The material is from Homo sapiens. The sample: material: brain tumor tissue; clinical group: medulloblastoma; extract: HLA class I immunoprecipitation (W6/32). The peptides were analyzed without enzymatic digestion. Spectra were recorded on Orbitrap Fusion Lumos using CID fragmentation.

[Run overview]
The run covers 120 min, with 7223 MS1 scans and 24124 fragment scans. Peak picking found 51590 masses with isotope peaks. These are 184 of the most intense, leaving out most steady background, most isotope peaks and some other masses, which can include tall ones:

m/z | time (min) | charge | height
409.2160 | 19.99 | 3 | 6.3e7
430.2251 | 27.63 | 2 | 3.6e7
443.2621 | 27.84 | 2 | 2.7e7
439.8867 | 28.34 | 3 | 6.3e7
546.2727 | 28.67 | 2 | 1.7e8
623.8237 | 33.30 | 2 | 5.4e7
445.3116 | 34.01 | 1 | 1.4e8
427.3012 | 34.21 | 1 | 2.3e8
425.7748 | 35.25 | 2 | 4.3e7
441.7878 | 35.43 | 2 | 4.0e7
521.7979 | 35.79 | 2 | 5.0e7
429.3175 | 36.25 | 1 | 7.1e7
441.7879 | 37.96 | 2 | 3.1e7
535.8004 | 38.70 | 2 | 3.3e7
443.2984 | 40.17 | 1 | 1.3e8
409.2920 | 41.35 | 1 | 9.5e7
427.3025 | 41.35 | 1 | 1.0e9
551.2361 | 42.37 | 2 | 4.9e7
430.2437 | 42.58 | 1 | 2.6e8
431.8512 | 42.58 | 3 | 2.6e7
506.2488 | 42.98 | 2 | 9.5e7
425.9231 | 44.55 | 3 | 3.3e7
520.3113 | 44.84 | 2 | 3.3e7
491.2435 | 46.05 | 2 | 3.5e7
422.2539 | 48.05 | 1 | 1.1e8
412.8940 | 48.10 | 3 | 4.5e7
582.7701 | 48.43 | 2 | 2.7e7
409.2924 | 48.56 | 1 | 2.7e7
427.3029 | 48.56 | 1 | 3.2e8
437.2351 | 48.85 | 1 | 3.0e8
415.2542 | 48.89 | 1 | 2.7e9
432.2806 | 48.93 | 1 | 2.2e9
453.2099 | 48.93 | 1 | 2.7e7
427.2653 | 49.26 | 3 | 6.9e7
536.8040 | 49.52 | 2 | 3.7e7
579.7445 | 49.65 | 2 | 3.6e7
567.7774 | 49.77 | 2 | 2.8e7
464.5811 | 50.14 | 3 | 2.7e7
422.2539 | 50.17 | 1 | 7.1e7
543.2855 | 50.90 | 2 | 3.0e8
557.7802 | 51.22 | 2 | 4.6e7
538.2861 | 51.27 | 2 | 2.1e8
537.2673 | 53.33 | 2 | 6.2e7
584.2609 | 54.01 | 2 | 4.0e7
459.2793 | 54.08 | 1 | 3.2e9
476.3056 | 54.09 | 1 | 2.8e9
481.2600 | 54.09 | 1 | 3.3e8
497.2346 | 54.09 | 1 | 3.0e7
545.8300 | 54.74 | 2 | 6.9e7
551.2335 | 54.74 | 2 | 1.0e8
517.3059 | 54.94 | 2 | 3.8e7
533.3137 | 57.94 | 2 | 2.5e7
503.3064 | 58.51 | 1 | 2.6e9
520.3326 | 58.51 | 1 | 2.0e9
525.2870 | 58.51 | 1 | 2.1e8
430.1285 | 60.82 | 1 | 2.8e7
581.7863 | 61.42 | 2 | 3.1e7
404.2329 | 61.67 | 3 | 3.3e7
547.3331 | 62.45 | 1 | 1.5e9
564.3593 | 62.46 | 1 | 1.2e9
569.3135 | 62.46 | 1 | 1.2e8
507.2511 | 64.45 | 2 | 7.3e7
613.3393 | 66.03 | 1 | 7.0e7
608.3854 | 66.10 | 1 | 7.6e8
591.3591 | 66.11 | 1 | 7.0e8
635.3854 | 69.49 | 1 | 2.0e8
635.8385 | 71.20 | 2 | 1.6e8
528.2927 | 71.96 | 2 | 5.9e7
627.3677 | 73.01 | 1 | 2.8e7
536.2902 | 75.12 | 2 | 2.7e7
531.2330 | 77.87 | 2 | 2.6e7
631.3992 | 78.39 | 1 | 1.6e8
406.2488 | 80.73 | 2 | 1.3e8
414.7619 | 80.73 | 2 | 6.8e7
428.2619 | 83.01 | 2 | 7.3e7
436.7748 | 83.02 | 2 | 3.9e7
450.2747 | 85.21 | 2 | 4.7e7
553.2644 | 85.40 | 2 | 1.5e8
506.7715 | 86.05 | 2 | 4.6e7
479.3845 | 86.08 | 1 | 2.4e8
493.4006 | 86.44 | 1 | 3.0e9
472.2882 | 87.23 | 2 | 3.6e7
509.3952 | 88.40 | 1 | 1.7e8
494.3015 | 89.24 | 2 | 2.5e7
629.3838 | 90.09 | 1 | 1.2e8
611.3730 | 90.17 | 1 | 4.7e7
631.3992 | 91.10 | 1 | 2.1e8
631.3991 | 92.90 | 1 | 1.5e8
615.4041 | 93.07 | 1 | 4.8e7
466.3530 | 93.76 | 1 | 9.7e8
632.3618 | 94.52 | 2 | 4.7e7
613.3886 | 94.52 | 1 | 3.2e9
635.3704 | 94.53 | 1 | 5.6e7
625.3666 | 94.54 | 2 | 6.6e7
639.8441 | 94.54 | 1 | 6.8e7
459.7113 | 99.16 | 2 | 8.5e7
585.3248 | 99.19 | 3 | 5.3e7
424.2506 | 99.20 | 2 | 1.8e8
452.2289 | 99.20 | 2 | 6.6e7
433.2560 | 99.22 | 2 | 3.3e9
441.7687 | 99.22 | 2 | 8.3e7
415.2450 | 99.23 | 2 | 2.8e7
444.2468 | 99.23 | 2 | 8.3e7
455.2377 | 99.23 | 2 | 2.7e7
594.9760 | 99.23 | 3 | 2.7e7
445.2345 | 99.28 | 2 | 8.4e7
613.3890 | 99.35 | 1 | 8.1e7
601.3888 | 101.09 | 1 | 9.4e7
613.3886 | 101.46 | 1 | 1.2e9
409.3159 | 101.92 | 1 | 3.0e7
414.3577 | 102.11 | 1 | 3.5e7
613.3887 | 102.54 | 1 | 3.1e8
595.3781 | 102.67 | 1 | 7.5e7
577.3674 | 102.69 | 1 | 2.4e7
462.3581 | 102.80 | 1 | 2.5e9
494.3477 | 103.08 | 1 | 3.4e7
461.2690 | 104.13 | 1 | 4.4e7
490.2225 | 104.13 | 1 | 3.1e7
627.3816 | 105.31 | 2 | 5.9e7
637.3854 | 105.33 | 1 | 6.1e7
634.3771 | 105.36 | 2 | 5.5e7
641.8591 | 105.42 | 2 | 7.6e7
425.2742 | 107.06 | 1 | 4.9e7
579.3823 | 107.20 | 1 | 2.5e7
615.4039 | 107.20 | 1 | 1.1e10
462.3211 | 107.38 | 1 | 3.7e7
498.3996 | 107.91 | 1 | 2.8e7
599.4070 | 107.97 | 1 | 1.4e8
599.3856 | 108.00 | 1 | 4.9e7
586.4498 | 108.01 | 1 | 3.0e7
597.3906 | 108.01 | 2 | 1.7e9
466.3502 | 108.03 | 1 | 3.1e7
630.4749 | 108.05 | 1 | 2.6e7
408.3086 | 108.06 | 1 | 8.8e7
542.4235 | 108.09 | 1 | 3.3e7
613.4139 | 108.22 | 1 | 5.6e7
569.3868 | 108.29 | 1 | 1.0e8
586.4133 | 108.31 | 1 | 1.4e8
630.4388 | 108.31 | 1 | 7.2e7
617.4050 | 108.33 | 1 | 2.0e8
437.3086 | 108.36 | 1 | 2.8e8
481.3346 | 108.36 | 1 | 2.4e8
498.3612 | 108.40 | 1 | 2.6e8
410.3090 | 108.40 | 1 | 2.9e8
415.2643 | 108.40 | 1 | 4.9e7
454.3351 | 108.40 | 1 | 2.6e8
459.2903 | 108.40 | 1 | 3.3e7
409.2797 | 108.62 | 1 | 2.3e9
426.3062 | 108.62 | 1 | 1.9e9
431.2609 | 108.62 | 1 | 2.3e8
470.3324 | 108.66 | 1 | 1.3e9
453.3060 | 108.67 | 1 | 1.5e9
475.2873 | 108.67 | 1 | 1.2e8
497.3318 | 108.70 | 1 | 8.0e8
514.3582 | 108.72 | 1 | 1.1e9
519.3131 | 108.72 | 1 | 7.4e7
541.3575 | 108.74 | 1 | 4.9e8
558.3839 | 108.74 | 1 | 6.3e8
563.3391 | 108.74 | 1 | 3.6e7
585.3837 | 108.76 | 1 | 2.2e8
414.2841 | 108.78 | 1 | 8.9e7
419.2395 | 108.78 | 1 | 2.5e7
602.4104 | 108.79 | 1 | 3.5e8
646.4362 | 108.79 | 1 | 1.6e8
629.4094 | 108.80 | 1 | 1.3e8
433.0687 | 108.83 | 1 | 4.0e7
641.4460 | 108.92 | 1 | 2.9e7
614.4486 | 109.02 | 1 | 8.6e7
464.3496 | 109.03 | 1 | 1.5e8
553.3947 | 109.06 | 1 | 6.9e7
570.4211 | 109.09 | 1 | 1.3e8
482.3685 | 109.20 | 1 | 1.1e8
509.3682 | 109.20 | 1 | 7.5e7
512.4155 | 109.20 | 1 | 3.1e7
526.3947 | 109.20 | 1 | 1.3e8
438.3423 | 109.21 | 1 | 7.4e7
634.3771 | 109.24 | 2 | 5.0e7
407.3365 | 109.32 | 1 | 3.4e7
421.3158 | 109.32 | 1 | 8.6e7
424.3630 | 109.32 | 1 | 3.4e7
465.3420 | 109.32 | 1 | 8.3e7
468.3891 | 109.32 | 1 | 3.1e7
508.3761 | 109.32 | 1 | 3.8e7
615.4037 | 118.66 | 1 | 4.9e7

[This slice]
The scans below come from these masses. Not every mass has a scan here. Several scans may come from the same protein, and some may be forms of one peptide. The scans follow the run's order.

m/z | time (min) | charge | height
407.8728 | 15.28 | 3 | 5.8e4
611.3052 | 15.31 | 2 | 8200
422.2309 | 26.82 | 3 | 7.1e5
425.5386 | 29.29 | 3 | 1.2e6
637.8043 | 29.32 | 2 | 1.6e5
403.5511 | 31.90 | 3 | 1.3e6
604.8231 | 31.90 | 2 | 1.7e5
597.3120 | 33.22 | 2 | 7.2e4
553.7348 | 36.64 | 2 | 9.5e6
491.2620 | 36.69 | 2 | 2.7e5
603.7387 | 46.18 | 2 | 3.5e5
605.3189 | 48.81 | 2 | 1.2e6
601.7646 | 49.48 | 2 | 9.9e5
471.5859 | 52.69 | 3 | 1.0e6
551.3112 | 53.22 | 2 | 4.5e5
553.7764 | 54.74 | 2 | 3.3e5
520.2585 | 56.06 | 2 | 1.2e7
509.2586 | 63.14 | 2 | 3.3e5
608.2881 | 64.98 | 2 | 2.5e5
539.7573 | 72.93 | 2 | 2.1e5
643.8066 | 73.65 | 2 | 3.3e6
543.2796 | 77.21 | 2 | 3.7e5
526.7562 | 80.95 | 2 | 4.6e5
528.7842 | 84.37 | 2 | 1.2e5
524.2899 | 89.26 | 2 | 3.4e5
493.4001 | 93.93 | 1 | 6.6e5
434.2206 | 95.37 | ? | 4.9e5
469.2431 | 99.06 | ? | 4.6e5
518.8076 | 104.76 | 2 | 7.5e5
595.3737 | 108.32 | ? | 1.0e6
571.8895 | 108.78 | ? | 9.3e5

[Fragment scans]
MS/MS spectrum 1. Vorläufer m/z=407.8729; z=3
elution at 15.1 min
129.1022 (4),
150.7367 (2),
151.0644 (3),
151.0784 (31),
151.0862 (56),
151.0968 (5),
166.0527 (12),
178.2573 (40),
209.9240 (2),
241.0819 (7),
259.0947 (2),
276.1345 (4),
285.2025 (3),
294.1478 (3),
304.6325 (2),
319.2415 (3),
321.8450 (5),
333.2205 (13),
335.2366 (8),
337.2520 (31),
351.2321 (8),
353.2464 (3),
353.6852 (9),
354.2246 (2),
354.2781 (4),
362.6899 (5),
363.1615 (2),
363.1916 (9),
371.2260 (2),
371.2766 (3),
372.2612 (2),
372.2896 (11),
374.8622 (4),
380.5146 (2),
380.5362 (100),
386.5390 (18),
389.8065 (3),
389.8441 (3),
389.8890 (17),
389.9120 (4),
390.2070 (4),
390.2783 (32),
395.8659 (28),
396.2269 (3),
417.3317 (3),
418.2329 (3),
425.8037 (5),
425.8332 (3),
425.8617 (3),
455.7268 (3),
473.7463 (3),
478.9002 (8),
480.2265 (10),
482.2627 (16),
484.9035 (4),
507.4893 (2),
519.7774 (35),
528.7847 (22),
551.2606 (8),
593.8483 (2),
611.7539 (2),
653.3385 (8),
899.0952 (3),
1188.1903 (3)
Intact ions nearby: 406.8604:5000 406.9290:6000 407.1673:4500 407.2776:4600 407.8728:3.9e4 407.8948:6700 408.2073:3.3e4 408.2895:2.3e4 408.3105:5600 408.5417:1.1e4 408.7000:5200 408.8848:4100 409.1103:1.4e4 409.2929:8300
Peak labels:
y1 +M[Oxidation]	166.0527
y2 +K	294.1478
y3 +W	480.2265
y4 +A	551.2606
y4(2+)	276.1345
y6(2+) +RK	418.2329
y7(2+) +Q	482.2627
y7(3+)	321.8450
b2 +EE	259.0947
b8(2+)	528.7847
y7-NH3(2+)	473.7463
b2-H2O	241.0819
b5-H2O	653.3385
b6-H2O(2+)	362.6899
b7-H2O(2+)	455.7268
b8-H2O(2+)	519.7774
prec-CH4SO(3+)	386.5390
Sequences that fit:
1) EEQRKAWKM[Oxidation] 99%
Source protein: Ubiquitin carboxyl-terminal hydrolase 22 (USP22, Q9UPT9)

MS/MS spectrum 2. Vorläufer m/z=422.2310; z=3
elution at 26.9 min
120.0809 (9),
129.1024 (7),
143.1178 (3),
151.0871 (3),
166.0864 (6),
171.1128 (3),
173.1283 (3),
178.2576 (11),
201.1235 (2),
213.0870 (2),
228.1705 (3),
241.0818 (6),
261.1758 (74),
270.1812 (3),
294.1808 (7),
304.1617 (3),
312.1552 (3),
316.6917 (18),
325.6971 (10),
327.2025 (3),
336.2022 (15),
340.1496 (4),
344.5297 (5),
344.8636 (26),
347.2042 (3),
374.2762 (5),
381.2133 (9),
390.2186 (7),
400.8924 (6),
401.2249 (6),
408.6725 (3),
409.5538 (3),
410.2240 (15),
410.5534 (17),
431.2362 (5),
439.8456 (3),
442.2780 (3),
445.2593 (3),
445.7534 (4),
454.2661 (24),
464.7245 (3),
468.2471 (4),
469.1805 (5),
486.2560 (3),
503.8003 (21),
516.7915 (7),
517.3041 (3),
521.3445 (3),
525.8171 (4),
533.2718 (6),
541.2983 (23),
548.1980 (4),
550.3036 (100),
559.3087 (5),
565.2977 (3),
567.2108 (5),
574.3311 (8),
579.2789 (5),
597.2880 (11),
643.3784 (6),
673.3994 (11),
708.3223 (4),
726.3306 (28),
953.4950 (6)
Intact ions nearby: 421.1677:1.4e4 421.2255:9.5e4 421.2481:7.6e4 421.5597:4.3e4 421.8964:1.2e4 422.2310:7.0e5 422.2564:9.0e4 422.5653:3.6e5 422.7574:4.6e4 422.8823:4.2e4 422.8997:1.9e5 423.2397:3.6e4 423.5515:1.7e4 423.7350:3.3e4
Peak labels:
y1 +F	166.0864
y2 +K	294.1808
y4 +VK	521.3445
y4(2+)	261.1758
y5(2+) +E	325.6971
y6(2+) +E	390.2186
y7(2+) +K	454.2661
y8(2+) +V	503.8003
y8(3+)	336.2022
b4	486.2560
b9(2+)	550.3036
y5-H2O(2+)	316.6917
y6-H2O(2+)	381.2133
y7-H2O(2+)	445.2593
y7-NH3(2+)	445.7534
b2-H2O	241.0818
b3-H2O	340.1496
b4-H2O	468.2471
b5-H2O	597.2880
b6-H2O	726.3306
b8-H2O	953.4950
b9-H2O(2+)	541.2983
internal VK	228.1705
immonium F	120.0809
Sequences that fit:
1) EEVKEEVKKF 99%
Source protein: Probable ATP-dependent RNA helicase DDX46 (DDX46, Q7L014)

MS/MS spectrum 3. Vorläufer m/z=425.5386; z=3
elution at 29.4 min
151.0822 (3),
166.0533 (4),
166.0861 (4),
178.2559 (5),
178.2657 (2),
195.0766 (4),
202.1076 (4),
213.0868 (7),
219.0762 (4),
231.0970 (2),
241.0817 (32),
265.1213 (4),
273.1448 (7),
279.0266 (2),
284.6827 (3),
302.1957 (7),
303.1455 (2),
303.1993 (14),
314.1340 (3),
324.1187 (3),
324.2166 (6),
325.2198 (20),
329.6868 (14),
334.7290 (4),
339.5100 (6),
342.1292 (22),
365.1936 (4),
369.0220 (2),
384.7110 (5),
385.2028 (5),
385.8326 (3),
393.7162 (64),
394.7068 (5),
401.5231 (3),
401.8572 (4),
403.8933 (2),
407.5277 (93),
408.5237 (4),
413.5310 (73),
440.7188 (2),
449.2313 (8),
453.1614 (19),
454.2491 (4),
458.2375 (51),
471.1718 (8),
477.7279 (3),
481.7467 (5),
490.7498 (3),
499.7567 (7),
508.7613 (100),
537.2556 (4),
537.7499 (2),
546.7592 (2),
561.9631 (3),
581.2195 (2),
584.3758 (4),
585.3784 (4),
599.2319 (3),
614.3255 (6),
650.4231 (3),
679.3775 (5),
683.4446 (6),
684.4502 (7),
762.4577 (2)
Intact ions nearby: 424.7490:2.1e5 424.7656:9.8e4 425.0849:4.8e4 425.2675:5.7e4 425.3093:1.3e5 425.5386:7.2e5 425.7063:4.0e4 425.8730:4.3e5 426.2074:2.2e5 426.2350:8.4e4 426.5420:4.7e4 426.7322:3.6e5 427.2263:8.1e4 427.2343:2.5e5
Peak labels:
y1 +F	166.0861
y2 +H	303.1455
y4(2+) +NK	273.1448
y5(2+) +I	329.6868
y6(2+) +Q	393.7162
y7(2+) +E	458.2375
y8(2+) +T	508.7613
y8(3+)	339.5100
y6-NH3(2+)	385.2028
y7-H2O(2+)	449.2313
y8-H2O(2+)	499.7567
b2-H2O	241.0817
b3-H2O	342.1292
b4-H2O	471.1718
b5-H2O	599.2319
b8-H2O(2+)	477.7279
a2	231.0970
Sequences that fit:
1) EETEQINKHF 99%
Source protein: Vacuolar protein sorting-associated protein 35 (VPS35, Q96QK1)

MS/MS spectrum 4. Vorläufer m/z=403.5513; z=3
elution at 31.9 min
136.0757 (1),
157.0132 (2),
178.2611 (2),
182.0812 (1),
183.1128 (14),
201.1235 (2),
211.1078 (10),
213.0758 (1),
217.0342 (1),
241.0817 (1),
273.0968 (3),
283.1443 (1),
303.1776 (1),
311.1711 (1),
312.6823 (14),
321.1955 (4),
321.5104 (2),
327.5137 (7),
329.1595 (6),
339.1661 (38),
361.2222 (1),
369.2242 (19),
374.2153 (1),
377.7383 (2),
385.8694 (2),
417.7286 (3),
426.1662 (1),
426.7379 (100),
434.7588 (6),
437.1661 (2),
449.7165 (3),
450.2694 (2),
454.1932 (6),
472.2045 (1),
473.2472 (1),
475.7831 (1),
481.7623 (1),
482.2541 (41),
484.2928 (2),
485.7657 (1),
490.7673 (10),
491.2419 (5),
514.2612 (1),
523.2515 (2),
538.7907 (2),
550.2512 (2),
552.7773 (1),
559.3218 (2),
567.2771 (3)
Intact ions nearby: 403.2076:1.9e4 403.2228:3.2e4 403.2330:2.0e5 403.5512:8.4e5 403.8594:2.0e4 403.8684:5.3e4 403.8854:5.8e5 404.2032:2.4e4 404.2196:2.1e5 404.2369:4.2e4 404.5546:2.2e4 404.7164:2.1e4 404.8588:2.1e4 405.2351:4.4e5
Peak labels:
y2 +QR	303.1776
y3 +A	374.2153
y5(2+) +HL	312.6823
y6(2+) +L	369.2242
y7(2+) +D	426.7379
y8(2+) +Q	490.7673
y8(3+)	327.5137
b4	472.2045
y7-H2O(2+)	417.7286
y8-H2O(2+)	481.7623
y8-NH3(2+)	482.2541
b2-H2O	211.1078
b3-H2O	339.1661
b4-H2O	454.1932
b5-H2O	567.2771
a2	201.1235
Sequences that fit:
1) EVQDLHLAQR 99%
Source protein: Membrane-bound acylglycerophosphatidylinositol O-acyltransferase MBOAT7 (MBOAT7, Q96N66)

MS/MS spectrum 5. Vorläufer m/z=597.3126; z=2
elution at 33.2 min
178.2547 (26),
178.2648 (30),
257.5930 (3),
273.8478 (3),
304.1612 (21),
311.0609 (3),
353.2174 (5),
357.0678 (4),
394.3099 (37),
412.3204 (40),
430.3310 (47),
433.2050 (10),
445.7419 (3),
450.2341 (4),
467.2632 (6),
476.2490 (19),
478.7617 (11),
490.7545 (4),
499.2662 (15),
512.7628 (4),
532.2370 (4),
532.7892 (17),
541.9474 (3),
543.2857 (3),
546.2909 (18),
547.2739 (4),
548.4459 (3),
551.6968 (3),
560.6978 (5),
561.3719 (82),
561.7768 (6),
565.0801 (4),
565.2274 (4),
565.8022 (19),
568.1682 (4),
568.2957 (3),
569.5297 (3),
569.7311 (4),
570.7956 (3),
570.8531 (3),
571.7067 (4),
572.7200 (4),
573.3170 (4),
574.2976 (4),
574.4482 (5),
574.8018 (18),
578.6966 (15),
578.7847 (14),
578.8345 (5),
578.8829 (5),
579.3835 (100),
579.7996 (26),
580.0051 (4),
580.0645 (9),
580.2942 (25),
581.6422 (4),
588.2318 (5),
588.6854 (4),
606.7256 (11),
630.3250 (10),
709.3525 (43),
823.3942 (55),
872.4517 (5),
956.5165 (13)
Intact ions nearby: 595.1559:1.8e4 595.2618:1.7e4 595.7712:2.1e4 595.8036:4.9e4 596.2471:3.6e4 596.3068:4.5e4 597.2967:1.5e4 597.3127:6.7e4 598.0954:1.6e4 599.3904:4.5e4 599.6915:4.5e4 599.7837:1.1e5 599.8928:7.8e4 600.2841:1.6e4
Peak labels:
y2 +ER	304.1612
y3 +E	433.2050
y4 +I	546.2909
y5 +Y	709.3525
y6 +N	823.3942
y7(2+) +K	476.2490
y8(2+) +I	532.7892
b7(2+)	445.7419
b3-H2O	353.2174
b4-H2O	467.2632
b5-H2O	630.3250
b7-H2O	872.4517
Sequences that fit:
1) EIKNYIEER 99%
Source protein: Guanine nucleotide-binding protein G(I)/G(S)/G(O) subunit gamma-11 (GNG11, P61952)

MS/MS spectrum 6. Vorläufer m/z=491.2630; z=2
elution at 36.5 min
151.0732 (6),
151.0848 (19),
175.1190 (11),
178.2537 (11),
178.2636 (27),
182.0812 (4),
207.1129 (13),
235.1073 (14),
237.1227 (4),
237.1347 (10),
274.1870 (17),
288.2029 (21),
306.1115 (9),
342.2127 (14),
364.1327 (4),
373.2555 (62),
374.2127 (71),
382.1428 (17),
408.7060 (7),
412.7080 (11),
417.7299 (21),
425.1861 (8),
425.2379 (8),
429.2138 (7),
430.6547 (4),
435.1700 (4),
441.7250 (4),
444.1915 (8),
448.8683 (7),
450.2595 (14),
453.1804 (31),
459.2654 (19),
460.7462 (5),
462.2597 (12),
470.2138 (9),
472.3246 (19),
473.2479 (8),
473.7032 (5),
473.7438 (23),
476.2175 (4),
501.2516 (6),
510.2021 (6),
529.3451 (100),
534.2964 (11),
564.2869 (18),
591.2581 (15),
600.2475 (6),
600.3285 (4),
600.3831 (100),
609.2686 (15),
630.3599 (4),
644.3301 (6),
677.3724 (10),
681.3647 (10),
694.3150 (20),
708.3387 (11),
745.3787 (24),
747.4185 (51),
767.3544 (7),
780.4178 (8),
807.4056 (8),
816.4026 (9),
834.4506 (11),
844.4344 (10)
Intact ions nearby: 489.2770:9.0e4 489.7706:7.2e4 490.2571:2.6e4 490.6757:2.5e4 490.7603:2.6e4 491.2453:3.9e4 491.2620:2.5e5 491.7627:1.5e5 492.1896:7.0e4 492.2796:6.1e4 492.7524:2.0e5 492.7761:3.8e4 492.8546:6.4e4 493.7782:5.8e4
Peak labels:
y1 +R	175.1190
y2 +V	274.1870
y3 +V	373.2555
y4 +V	472.3246
y5 +G	529.3451
y6 +A	600.3831
y7 +M[Oxidation]	747.4185
y7(2+)	374.2127
y8 +S	834.4506
y8(2+)	417.7299
b2 +FS	235.1073
b3 +M[Oxidation]	382.1428
b4 +A	453.1804
b5 +G	510.2021
b6 +V	609.2686
b7 +V	708.3387
b8 +V	807.4056
y7-CH4SO(2+)	342.2127
b3-H2O	364.1327
b4-H2O	435.1700
b6-H2O	591.2581
a2	207.1129
a4	425.1861
prec-CH4SO(2+)	459.2654
internal SM[Oxidation]A	306.1115
Sequences that fit:
1) FSM[Oxidation]AGVVVR 99%
Source protein: Heterogeneous nuclear ribonucleoprotein M (HNRNPM, P52272)

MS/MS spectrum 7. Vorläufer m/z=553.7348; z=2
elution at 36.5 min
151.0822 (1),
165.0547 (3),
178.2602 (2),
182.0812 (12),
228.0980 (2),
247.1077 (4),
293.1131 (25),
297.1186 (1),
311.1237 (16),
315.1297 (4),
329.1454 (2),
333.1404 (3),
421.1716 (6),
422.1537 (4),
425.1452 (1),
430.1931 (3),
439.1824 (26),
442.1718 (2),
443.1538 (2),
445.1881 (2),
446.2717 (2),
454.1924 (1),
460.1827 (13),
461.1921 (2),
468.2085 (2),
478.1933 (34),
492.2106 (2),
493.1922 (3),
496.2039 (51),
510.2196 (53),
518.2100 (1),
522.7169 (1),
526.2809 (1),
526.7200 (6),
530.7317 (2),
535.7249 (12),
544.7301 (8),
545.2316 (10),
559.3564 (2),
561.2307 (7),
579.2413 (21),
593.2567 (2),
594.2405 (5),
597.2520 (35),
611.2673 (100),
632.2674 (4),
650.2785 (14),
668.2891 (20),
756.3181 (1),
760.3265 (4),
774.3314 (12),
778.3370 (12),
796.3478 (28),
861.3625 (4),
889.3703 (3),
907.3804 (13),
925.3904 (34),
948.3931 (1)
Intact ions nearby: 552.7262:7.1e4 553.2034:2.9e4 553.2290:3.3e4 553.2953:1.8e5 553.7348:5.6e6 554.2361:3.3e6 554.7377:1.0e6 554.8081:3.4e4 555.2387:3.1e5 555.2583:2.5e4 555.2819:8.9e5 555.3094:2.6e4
Peak labels:
y1 +Y	182.0812
y2 +E	311.1237
y3 +Q	439.1824
y4 +A	510.2196
y5 +T	611.2673
y6 +Y	774.3314
y7 +S	861.3625
y8 +S	948.3931
b4	333.1404
b5 +Y	496.2039
b6 +T	597.2520
b7 +A	668.2891
b8 +Q	796.3478
b9 +E	925.3904
y2-H2O	293.1131
y3-H2O	421.1716
y3-NH3	422.1537
y4-H2O	492.2106
y4-NH3	493.1922
y5-H2O	593.2567
y5-NH3	594.2405
y6-H2O	756.3181
b3-H2O	228.0980
b4-H2O	315.1297
b5-H2O	478.1933
b6-H2O	579.2413
b7-H2O	650.2785
b8-H2O	778.3370
b9-H2O	907.3804
a5	468.2085
prec-H2O(2+)	544.7301
internal AQE	329.1454
internal TAQE	430.1931
prec-H2O(2+)+i	545.2316
Sequences that fit:
1) GTSSYTAQEY 99%
Source protein: Probable ATP-dependent RNA helicase DDX17 (DDX17, Q92841)

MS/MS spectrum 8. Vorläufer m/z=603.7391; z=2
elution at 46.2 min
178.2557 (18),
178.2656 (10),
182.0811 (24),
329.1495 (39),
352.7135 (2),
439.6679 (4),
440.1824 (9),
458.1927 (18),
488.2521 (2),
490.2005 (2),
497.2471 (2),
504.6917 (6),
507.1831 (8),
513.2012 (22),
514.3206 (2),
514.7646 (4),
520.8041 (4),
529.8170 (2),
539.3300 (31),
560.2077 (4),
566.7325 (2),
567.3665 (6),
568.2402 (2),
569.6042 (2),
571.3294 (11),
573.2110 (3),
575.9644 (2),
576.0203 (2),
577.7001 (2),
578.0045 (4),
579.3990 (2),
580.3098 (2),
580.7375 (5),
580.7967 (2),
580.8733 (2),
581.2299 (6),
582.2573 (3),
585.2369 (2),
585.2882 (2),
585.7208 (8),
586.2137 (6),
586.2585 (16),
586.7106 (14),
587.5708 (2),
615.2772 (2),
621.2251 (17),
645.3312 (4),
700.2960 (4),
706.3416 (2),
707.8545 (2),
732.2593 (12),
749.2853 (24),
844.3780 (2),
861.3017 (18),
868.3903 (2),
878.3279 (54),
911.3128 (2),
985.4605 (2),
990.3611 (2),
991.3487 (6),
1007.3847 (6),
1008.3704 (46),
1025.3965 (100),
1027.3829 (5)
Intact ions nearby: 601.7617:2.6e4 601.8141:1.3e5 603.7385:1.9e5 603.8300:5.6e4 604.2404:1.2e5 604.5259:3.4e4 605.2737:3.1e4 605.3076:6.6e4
Peak labels:
y1 +Y	182.0811
y2 +F	329.1495
y3 +E	458.1927
y5 +NQ	700.2960
b4	507.1831
b5 +N	621.2251
b6 +Q	749.2853
b7 +E	878.3279
b8 +F	1025.3965
y3-H2O	440.1824
y4-H2O	568.2402
b6-NH3	732.2593
b7-NH3	861.3017
b8-H2O	1007.3847
b8-NH3	1008.3704
Sequences that fit:
1) YNNDNQEFY 99%
Source protein: Heterogeneous nuclear ribonucleoprotein R (HNRNPR, O43390)

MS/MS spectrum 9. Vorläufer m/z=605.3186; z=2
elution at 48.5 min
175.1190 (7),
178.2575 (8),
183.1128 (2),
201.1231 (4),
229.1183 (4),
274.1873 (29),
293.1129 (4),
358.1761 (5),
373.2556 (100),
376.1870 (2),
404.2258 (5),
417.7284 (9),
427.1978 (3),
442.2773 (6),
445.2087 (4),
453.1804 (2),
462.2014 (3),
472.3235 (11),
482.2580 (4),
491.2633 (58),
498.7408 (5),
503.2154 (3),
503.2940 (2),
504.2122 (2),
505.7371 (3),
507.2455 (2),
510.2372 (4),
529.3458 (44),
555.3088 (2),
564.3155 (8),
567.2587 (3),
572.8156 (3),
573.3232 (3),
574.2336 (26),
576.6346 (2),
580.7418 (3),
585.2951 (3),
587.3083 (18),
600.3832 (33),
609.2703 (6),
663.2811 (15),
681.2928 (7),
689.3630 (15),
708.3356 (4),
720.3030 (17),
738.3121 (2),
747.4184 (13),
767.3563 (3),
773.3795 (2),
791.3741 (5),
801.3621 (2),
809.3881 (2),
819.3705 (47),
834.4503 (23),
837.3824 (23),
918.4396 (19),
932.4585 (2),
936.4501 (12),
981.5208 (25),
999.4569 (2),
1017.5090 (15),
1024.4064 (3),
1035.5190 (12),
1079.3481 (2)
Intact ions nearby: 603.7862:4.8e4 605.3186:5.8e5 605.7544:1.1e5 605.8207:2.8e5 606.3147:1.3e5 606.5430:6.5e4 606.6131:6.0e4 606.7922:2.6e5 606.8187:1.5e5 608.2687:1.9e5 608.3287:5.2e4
Relative to scan 6, the neutral mass is about 228.11 Da heavier. The peaks in common include that scan's y2, y3, y4, y5, y6, y7, y8 and y8(2+). Shifted by that mass: that scan's b4 to 681.2928 (b6 here), b5 to 738.3121 (b7 here), b6 to 837.3824 (b8 here), b7 to 936.4501 (b9 here), b8 to 1035.5190 (b10 here).
Peak labels:
y1 +R	175.1190
y2 +V	274.1873
y3 +V	373.2556
y4 +V	472.3235
y5 +G	529.3458
y6 +A	600.3832
y7 +M[Oxidation]	747.4184
y8 +S	834.4503
y8(2+)	417.7284
y9 +F	981.5208
y9(2+)	491.2633
b2 +EV	229.1183
b3 +F	376.1870
b6 +SM[Oxidation]A	681.2928
b7 +G	738.3121
b8 +V	837.3824
b9 +V	936.4501
b10 +V	1035.5190
y9-H2O(2+)	482.2580
b3-H2O	358.1761
b4-H2O	445.2087
b6-H2O	663.2811
b7-H2O	720.3030
b8-CH4SO	773.3795
b8-H2O	819.3705
b9-H2O	918.4396
b10-H2O	1017.5090
a2	201.1231
a8	809.3881
prec-CH4SO(2+)	573.3232
internal FSM[Oxidation]A	453.1804
Sequences that fit:
1) EVFSM[Oxidation]AGVVVR 99%
Source protein: Heterogeneous nuclear ribonucleoprotein M (HNRNPM, P52272)

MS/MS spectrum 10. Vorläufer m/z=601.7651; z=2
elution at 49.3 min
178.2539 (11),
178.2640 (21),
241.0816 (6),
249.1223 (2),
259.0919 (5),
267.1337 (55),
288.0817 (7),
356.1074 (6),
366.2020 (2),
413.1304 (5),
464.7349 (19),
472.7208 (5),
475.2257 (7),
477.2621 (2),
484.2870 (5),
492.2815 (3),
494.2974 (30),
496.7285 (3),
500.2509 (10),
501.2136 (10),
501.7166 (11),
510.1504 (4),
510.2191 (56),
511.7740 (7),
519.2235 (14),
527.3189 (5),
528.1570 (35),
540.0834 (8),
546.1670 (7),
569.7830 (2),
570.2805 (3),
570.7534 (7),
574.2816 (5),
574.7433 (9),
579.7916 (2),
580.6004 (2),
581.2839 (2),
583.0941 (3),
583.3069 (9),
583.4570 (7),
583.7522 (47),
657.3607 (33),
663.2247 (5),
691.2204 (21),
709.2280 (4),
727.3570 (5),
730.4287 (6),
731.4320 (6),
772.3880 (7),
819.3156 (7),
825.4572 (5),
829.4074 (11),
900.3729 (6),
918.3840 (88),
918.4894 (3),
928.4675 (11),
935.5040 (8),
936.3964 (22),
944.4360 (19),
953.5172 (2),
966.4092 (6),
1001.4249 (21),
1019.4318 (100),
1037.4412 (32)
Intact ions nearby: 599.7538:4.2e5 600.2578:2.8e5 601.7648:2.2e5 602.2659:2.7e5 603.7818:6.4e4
Peak labels:
y2 +TF	267.1337
y3 +V	366.2020
y4 +K	494.2974
y5 +Y	657.3607
y6 +D	772.3880
y7 +G	829.4074
y8 +D	944.4360
y8(2+)	472.7208
b2 +EE	259.0919
b5 +DGD	546.1670
b6 +Y	709.2280
b8 +KV	936.3964
b9 +T	1037.4412
b9(2+)	519.2235
y2-H2O	249.1223
b2-H2O	241.0816
b3-H2O	356.1074
b4-H2O	413.1304
b5-H2O	528.1570
b6-H2O	691.2204
b7-H2O	819.3156
b8-H2O	918.3840
b9-H2O	1019.4318
b9-H2O(2+)	510.2191
internal DGD	288.0817
internal YKVT	492.2815
Sequences that fit:
1) EEDGDYKVTF 99%
Source protein: Adhesion G protein-coupled receptor F5 (ADGRF5, Q8IZF2)

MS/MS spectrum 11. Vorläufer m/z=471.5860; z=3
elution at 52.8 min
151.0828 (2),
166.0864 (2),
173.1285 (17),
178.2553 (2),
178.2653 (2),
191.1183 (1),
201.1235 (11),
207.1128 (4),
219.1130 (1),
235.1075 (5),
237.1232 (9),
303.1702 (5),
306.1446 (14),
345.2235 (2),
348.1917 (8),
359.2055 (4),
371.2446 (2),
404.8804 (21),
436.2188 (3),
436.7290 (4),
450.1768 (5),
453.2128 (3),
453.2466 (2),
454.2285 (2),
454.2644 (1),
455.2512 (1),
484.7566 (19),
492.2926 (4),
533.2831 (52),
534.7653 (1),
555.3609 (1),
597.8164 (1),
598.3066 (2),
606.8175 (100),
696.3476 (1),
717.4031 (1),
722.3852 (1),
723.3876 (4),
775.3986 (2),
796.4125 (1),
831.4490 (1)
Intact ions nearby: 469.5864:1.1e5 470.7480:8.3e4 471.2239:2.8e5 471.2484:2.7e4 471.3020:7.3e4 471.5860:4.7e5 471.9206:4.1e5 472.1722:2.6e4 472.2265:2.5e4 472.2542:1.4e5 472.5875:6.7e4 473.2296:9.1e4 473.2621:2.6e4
Peak labels:
y3 +IGR	345.2235
y4 +F	492.2926
y6 +PQ	717.4031
y6(2+)	359.2055
y7 +N	831.4490
y8(2+) +H	484.7566
y9(2+) +P	533.2831
y10(2+) +F	606.8175
y10(3+)	404.8804
b2 +SL	201.1235
b3 +F	348.1917
b6 +PHN	696.3476
b9(2+) +PQF	534.7653
y10-NH3(2+)	598.3066
a2	173.1285
Sequences that fit:
1) SLFPHNPQFIGR 99%
Source protein: Ribosome production factor 1 (RPF1, Q9H9Y2)

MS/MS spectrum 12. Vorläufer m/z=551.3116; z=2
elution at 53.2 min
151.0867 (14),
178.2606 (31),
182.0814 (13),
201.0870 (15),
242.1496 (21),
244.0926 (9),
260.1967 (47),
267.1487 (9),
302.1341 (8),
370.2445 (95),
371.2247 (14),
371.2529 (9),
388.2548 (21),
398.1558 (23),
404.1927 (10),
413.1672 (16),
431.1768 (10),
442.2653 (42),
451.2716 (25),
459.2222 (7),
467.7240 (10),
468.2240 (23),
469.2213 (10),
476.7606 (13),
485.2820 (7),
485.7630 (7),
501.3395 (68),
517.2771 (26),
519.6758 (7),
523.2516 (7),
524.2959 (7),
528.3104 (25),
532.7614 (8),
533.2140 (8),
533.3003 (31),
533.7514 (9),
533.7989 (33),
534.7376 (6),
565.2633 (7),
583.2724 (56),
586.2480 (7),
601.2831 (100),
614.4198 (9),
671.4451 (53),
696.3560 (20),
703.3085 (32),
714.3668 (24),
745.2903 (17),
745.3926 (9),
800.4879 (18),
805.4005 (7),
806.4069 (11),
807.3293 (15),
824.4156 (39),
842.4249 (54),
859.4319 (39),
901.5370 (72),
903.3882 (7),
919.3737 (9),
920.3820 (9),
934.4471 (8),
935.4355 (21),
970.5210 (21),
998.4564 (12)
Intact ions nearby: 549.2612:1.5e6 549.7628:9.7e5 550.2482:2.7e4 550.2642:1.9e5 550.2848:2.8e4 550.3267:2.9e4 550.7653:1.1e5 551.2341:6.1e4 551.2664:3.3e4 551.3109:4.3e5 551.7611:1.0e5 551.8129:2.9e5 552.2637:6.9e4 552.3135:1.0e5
Peak labels:
y2 +KL	260.1967
y3 +Q	388.2548
y4 +L	501.3395
y5 +I	614.4198
y6 +G	671.4451
y7 +E	800.4879
y8 +T	901.5370
y8(2+)	451.2716
b2 +AE	201.0870
b3 +T	302.1341
b4 +E	431.1768
b6 +GI	601.2831
b7 +L	714.3668
b8 +Q	842.4249
b9 +K	970.5210
b9(2+)	485.7630
y3-H2O	370.2445
y3-NH3	371.2247
y8-H2O(2+)	442.2653
b4-H2O	413.1672
b6-H2O	583.2724
b7-H2O	696.3560
b8-H2O	824.4156
b9-H2O(2+)	476.7606
internal LQ	242.1496
Sequences that fit:
1) AETEGILQKL 99%
Source protein: Kinectin (KTN1, Q86UP2)
Probably co-isolated: NENDIITHF [z=2] - b2 244.0926, y3 404.1927, y4 517.2771, b5 586.2480, y6 745.3926, y7 859.4319

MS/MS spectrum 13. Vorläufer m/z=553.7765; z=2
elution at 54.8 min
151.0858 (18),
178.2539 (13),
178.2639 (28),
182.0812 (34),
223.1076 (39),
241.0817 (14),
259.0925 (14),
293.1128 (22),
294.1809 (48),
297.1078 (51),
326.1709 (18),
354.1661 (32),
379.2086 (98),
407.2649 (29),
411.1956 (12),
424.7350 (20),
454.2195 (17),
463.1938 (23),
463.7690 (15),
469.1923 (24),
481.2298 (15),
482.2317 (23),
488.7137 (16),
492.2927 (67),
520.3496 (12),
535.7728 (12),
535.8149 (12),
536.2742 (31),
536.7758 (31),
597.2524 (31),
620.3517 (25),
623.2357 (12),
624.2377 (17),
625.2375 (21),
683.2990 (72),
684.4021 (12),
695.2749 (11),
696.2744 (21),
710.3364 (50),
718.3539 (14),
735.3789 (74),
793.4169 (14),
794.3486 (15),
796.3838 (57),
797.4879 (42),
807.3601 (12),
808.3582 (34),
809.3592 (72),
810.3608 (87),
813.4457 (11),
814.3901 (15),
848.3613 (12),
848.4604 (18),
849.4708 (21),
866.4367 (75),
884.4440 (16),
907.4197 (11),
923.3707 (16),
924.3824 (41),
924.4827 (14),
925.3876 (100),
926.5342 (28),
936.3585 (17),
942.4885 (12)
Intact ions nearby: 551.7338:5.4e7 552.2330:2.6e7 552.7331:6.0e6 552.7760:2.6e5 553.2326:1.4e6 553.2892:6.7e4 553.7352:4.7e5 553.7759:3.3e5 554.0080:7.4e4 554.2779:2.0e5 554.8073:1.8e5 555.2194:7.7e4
Peak labels:
y2 +GF	223.1076
y3 +R	379.2086
y4 +L	492.2927
y5 +Q	620.3517
y6 +D	735.3789
y7 +I	848.4604
y7(2+)	424.7350
b2 +EE	259.0925
b7	884.4440
y6-NH3	718.3539
b2-H2O	241.0817
b3-H2O	354.1661
b4-H2O	469.1923
b5-H2O	597.2524
b6-H2O	710.3364
b7-H2O	866.4367
Sequences that fit:
1) EEIDQLRGF 99%
Source protein: TRIO and F-actin-binding protein (TRIOBP, Q9H2D6)
Probably co-isolated: EENTNILKF [z=2] - y2 294.1809, y3 407.2649, y4 520.3496, b7 814.3901, b8 942.4885

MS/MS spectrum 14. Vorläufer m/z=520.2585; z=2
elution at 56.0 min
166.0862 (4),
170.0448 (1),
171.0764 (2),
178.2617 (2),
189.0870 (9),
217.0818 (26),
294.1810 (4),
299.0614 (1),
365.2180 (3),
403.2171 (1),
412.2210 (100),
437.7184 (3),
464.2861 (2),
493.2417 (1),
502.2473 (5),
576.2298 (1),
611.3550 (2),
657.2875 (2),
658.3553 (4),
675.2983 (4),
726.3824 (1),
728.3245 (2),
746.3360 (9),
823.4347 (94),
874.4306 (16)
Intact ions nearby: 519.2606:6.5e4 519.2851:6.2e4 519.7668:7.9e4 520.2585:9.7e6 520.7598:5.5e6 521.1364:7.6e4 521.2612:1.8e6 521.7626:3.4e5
Peak labels:
y1 +F	166.0862
y2 +K	294.1810
y3 +A	365.2180
y4 +V	464.2861
y5 +F	611.3550
y6 +D	726.3824
y7 +P	823.4347
y7(2+)	412.2210
b2 +SE	217.0818
b5 +PDF	576.2298
b6 +V	675.2983
b7 +A	746.3360
b8 +K	874.4306
b8(2+)	437.7184
y7-H2O(2+)	403.2171
b6-H2O	657.2875
b7-H2O	728.3245
a2	189.0870
internal PDFVAK	658.3553
Sequences that fit:
1) SEPDFVAKF 99%
Source protein: Uncharacterized protein C14orf119 (C14orf119, Q9NWQ9)

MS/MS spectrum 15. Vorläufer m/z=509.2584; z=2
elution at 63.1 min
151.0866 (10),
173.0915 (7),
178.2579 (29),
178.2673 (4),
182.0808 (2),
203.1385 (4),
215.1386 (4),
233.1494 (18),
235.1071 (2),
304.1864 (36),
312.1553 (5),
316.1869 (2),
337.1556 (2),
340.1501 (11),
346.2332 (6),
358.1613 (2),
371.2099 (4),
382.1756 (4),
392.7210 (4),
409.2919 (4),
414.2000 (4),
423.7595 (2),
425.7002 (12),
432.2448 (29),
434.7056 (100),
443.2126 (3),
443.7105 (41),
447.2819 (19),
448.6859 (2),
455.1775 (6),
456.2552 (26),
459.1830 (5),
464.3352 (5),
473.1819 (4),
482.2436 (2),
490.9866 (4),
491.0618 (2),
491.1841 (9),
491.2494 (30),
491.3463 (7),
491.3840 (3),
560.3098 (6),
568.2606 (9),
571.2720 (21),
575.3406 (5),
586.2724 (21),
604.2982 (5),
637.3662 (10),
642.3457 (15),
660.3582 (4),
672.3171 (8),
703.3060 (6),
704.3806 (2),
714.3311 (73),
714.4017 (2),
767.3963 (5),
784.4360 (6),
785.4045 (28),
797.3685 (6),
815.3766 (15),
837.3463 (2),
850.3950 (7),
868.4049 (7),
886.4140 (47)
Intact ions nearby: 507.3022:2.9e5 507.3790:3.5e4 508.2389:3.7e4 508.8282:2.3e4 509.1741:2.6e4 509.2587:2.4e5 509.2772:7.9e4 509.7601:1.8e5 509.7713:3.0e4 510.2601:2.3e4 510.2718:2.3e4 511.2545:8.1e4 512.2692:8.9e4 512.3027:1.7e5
Peak labels:
y2 +AL	203.1385
y3 +T	304.1864
y4 +Q	432.2448
y6 +DL	660.3582
b3 +EEV	358.1613
b4 +D	473.1819
b5 +L	586.2724
b6 +Q	714.3311
b7 +T	815.3766
b8 +A	886.4140
y6-H2O	642.3457
b3-H2O	340.1501
b4-H2O	455.1775
b5-H2O	568.2606
b7-H2O	797.3685
b8-H2O	868.4049
Sequences that fit:
1) EEVDLQTAL 99%
Source protein: Probable ATP-dependent RNA helicase DDX46 (DDX46, Q7L014)
Probably co-isolated: AEIEQTITL [z=2] - y2 233.1494, y3 346.2332, b4 443.2126, y4 447.2819, b5 571.2720, y5 575.3406, b6 672.3171, y6 704.3806, b7 785.4045

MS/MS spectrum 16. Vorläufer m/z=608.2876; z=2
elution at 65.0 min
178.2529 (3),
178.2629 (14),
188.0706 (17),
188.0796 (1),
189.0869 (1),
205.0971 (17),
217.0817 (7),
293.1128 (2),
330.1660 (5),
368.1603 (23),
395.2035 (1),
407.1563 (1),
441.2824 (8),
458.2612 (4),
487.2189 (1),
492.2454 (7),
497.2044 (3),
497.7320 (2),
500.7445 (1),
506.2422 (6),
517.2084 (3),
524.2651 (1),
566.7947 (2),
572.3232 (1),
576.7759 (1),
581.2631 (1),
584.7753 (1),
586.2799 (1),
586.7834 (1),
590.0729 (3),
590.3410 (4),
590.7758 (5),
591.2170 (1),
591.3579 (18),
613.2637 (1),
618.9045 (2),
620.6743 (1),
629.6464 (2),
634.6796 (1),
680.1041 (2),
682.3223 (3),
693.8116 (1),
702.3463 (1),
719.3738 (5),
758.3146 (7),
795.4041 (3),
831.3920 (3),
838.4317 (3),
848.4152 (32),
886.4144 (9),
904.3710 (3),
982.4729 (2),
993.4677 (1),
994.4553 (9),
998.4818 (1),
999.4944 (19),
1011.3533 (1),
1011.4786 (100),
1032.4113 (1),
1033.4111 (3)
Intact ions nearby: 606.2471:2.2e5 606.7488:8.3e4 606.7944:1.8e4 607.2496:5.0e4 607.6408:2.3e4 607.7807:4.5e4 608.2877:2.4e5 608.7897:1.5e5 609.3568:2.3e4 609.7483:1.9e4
Peak labels:
y1 +W	205.0971
y2 +Y	368.1603
y3 +E	497.2044
y5 +FN	758.3146
y6 +K	886.4144
y7 +L	999.4944
b2 +SE	217.0817
b3 +L	330.1660
b4 +K	458.2612
b6 +FN	719.3738
b7 +E	848.4152
b8 +Y	1011.4786
b8(2+)	506.2422
y7-NH3	982.4729
b6-NH3	702.3463
b7-NH3	831.3920
b8-H2O	993.4677
b8-NH3	994.4553
b8-NH3(2+)	497.7320
a2	189.0869
internal EY	293.1128
internal NEY	407.1563
Sequences that fit:
1) SELKFNEYW 99%
Source protein: Protein S100-A13 (S100A13, Q99584)

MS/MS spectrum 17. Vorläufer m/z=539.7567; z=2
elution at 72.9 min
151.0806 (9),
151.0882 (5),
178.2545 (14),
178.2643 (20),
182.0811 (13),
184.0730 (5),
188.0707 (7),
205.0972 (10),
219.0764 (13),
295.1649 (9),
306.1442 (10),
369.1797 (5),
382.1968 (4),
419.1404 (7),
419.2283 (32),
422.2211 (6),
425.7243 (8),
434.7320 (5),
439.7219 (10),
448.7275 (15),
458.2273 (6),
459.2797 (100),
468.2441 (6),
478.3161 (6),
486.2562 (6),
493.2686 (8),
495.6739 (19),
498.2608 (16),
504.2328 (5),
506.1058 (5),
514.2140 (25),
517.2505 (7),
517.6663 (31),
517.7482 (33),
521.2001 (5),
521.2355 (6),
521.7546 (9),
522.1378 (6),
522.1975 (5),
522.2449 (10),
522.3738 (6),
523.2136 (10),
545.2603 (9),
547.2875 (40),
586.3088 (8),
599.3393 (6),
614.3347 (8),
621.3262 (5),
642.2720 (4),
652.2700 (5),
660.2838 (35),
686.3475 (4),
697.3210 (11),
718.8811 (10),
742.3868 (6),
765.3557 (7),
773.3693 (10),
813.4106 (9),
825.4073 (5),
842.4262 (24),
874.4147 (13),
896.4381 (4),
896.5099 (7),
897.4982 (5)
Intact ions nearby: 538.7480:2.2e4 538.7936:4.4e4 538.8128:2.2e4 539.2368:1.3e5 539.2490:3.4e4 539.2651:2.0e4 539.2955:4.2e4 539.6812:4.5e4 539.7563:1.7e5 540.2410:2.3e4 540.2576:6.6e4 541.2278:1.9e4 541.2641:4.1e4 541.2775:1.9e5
Peak labels:
y1 +W	205.0972
y2 +T	306.1442
y3 +L	419.2283
y4 +Q	547.2875
b4	419.1404
b6 +IQ	660.2838
b7 +L	773.3693
b8 +T	874.4147
b5-H2O	514.2140
b6-H2O	642.2720
internal SEIQ	458.2273
Sequences that fit:
1) SDSEIQLTW 99%
Source protein: Tyrosine-protein kinase receptor Tie-1 (TIE1, P35590)

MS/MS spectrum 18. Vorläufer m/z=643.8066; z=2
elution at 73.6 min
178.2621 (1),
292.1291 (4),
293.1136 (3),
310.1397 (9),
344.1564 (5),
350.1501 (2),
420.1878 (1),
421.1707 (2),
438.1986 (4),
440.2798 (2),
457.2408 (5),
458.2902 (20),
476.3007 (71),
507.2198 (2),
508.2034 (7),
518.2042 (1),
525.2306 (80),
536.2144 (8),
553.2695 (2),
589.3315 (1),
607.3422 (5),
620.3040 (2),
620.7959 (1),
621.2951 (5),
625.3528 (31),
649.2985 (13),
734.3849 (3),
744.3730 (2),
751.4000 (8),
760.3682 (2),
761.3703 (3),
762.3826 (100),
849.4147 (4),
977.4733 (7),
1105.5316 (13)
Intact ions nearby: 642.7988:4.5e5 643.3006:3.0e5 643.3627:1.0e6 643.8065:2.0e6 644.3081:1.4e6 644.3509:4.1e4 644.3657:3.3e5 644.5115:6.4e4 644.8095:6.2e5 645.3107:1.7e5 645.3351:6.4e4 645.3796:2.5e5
Peak labels:
y2 +QY	310.1397
y3 +Q	438.1986
y4 +S	525.2306
y6 +II	751.4000
b2 +YW	350.1501
b4 +GE	536.2144
b5 +I	649.2985
b6 +I	762.3826
b7 +S	849.4147
b8 +Q	977.4733
b9 +Q	1105.5316
y2-H2O	292.1291
y2-NH3	293.1136
y3-H2O	420.1878
y3-NH3	421.1707
y4-H2O	507.2198
y4-NH3	508.2034
y5-H2O	620.3040
b4-H2O	518.2042
b6-H2O	744.3730
a6	734.3849
internal SQQ	344.1564
internal ISQQ	457.2408
Sequences that fit:
1) YWGEIISQQY 99%
Source protein: Insulin-degrading enzyme (IDE, P14735)

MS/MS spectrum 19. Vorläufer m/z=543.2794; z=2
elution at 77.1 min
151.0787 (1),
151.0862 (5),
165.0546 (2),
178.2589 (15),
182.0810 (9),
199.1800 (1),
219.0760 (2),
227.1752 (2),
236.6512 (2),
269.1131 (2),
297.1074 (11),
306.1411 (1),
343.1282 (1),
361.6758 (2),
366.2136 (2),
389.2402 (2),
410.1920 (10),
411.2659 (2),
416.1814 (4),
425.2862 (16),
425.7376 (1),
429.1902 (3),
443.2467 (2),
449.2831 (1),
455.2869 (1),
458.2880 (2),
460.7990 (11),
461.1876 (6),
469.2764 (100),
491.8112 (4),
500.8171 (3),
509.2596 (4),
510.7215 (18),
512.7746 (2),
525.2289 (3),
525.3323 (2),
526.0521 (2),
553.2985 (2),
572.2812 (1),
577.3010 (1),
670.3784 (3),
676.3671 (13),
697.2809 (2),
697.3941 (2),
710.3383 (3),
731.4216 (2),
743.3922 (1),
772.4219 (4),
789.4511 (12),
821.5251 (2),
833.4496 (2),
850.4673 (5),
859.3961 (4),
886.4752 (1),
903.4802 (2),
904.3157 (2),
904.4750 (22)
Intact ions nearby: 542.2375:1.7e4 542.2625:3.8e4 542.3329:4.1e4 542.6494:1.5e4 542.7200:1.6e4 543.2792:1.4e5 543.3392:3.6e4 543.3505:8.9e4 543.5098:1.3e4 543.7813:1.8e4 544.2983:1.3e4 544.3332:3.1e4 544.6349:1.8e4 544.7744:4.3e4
Peak labels:
y1 +Y	182.0810
y2 +D	297.1074
y3 +L	410.1920
y4 +V	509.2596
y6 +SN	710.3383
b5	577.3010
b6 +V	676.3671
b7 +L	789.4511
b8 +D	904.4750
b7-NH3	772.4219
b8-H2O	886.4752
Sequences that fit:
1) YVLSNVLDY 99%
Source protein: Vacuolar protein sorting-associated protein 35 (VPS35, Q96QK1)

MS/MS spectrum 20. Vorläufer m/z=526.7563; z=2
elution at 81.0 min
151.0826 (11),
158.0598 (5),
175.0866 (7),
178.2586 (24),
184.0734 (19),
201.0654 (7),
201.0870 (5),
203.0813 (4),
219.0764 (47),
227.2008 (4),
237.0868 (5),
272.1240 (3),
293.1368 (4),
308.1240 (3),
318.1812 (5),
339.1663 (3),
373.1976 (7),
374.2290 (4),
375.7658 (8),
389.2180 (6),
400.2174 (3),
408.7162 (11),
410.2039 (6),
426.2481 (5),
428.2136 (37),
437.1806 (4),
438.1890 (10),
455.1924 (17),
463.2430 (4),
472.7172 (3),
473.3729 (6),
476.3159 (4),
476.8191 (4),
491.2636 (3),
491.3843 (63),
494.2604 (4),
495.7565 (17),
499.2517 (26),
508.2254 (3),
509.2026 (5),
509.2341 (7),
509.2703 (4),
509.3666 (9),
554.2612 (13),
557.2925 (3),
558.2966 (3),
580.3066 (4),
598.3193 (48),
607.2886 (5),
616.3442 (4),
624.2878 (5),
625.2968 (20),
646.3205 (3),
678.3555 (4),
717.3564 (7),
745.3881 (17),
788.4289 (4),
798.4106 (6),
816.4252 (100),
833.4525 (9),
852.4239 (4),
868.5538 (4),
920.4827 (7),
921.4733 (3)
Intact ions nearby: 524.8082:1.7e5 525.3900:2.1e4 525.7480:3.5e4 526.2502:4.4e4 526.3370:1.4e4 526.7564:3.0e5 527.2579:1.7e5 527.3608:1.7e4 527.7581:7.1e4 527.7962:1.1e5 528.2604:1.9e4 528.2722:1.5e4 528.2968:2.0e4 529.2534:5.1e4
Peak labels: none made
Sequences that fit: unknown

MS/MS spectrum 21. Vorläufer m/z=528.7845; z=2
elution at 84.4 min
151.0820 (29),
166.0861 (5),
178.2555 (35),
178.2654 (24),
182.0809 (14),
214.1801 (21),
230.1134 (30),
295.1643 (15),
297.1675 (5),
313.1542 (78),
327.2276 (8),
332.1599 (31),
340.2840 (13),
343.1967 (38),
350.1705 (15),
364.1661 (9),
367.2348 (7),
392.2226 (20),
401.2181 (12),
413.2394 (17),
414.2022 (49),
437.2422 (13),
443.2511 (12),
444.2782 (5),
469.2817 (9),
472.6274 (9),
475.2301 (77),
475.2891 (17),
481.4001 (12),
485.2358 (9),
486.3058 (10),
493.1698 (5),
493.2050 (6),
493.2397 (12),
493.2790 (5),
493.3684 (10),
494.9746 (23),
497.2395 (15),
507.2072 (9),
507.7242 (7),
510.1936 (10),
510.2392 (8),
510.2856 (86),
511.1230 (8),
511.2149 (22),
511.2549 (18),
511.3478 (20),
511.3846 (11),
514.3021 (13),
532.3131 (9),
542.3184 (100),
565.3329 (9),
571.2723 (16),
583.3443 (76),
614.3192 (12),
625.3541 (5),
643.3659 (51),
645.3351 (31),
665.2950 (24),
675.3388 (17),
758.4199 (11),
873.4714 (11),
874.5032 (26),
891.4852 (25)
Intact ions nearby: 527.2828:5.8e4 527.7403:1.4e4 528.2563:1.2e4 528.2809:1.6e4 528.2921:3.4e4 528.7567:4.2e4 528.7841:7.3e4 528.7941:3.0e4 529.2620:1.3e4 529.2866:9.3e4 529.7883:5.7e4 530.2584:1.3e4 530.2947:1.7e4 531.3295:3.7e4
Peak labels:
y1 +F	166.0861
y2 +F	313.1542
y3 +T	414.2022
y5 +VT	614.3192
b4	443.2511
b5 +V	542.3184
b6 +T	643.3659
b8 +TF	891.4852
y4-H2O	497.2395
b6-H2O	625.3541
b8-H2O	873.4714
internal TTF-H2O	332.1599
internal TTF	350.1705
Sequences that fit:
1) IETVVTTFF 75%
2) DLLTSITFF 20%
Another sequence also explains some of the peaks.
Source protein: Protein S100-A13 (S100A13, Q99584), if the peptide is right

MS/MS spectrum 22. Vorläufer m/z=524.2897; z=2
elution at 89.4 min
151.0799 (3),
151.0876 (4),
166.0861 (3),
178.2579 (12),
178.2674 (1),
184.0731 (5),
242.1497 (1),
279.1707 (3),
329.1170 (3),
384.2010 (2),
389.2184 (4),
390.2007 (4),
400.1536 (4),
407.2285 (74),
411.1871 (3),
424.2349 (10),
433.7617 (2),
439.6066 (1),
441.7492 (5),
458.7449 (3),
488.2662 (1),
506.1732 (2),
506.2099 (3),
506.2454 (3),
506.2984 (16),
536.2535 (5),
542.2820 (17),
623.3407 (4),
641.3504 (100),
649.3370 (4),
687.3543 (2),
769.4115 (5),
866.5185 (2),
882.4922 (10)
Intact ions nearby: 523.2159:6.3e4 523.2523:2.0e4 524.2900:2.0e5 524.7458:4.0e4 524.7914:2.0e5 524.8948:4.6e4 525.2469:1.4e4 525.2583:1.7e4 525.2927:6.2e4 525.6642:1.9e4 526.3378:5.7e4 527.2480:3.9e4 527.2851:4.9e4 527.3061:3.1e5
Peak labels:
y1 +F	166.0861
y2 +L	279.1707
y3 +Q	407.2285
y4 +V	506.2984
b5	542.2820
b6 +V	641.3504
b7 +Q	769.4115
b8 +L	882.4922
y3-H2O	389.2184
y3-NH3	390.2007
b4-H2O	411.1871
b6-H2O	623.3407
internal QL	242.1497
Sequences that fit:
1) EEVALVQLF 99%
Source protein: V-type proton ATPase 116 kDa subunit a 3 (TCIRG1, Q13488)

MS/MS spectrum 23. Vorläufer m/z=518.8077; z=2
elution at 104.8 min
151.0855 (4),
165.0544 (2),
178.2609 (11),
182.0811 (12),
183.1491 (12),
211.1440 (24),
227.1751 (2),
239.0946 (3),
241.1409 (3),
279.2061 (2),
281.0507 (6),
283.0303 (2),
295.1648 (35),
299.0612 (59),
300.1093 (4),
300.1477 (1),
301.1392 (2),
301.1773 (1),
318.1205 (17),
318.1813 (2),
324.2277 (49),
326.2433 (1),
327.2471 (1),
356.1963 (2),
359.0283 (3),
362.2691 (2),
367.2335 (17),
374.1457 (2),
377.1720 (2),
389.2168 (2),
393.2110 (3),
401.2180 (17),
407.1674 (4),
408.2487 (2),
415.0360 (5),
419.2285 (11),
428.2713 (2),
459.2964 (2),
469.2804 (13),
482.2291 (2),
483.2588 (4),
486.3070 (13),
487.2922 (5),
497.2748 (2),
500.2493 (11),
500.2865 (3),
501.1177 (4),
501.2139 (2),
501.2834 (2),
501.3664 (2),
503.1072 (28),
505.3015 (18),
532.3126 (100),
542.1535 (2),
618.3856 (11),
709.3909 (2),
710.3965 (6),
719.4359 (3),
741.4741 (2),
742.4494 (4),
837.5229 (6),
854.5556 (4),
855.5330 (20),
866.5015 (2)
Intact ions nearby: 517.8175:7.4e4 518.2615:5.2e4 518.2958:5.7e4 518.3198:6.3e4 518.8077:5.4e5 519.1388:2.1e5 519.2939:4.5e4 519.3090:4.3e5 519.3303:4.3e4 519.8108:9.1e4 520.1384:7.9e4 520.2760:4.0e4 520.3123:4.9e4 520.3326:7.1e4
Peak labels:
y1 +Y	182.0811
y2 +L	295.1648
y3 +L	408.2487
y4 +P	505.3015
y5 +I	618.3856
y6 +T	719.4359
y7 +F	866.5015
b3 +GLF	318.1813
b4 +T	419.2285
b5 +I	532.3126
b7 +PL	742.4494
b8 +L	855.5330
y4-H2O	487.2922
b4-H2O	401.2180
b8-H2O	837.5229
internal IP-CO	183.1491
internal IP	211.1440
internal LL	227.1751
internal IPL	324.2277
Sequences that fit:
1) GLFTIPLLY 99%
Source protein: Reticulon-2 (RTN2, O75298)

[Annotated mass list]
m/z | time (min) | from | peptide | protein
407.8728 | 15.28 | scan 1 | EEQRKAWKM[Oxidation] | USP22
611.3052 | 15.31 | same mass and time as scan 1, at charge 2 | EEQRKAWKM[Oxidation] | USP22
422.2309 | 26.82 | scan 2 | EEVKEEVKKF | DDX46
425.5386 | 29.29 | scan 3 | EETEQINKHF | VPS35
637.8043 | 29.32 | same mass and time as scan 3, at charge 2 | EETEQINKHF | VPS35
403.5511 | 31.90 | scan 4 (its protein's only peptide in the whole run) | EVQDLHLAQR | MBOAT7 (rests on one peptide)
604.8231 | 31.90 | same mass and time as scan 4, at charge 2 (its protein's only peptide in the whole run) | EVQDLHLAQR | MBOAT7 (rests on one peptide)
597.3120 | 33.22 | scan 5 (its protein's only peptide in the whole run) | EIKNYIEER | GNG11 (rests on one peptide)
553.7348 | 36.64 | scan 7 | GTSSYTAQEY | DDX17
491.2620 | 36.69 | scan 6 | FSM[Oxidation]AGVVVR | HNRNPM
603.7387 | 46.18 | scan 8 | YNNDNQEFY | HNRNPR
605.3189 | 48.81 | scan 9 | EVFSM[Oxidation]AGVVVR | HNRNPM
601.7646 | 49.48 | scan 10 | EEDGDYKVTF | ADGRF5
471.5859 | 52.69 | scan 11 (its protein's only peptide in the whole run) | SLFPHNPQFIGR | RPF1 (rests on one peptide)
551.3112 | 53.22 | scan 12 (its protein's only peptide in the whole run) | AETEGILQKL | KTN1 (rests on one peptide)
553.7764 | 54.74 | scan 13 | EEIDQLRGF | TRIOBP
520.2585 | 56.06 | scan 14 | SEPDFVAKF | C14orf119
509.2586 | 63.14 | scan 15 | EEVDLQTAL | DDX46
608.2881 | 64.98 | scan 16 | SELKFNEYW | S100A13
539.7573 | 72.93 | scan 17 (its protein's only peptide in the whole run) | SDSEIQLTW | TIE1 (rests on one peptide)
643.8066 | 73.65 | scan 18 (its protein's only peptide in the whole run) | YWGEIISQQY | IDE (rests on one peptide)
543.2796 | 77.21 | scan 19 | YVLSNVLDY | VPS35
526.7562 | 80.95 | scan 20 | unlabelled | -
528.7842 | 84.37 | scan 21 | IETVVTTFF (uncertain) | S100A13, if the peptide is right
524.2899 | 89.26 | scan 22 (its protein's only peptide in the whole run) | EEVALVQLF | TCIRG1 (rests on one peptide)
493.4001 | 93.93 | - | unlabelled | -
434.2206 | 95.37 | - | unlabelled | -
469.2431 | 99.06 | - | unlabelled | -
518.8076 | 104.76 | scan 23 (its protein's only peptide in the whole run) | GLFTIPLLY | RTN2 (rests on one peptide)
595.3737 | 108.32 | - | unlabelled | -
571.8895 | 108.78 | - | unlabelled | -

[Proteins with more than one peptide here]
- Scans 2 and 15: 2 peptides of Probable ATP-dependent RNA helicase DDX46 (DDX46, Q7L014). These scans cover residues 233-242 and 299-307 of its 1031 residues.
- Scans 3 and 19: 2 peptides of Vacuolar protein sorting-associated protein 35 (VPS35, Q96QK1). These scans cover residues 439-447 and 761-770 of its 796 residues.
- Scans 6 and 9: 2 peptides of Heterogeneous nuclear ribonucleoprotein M (HNRNPM, P52272). These scans cover residues 222-232 of its 730 residues.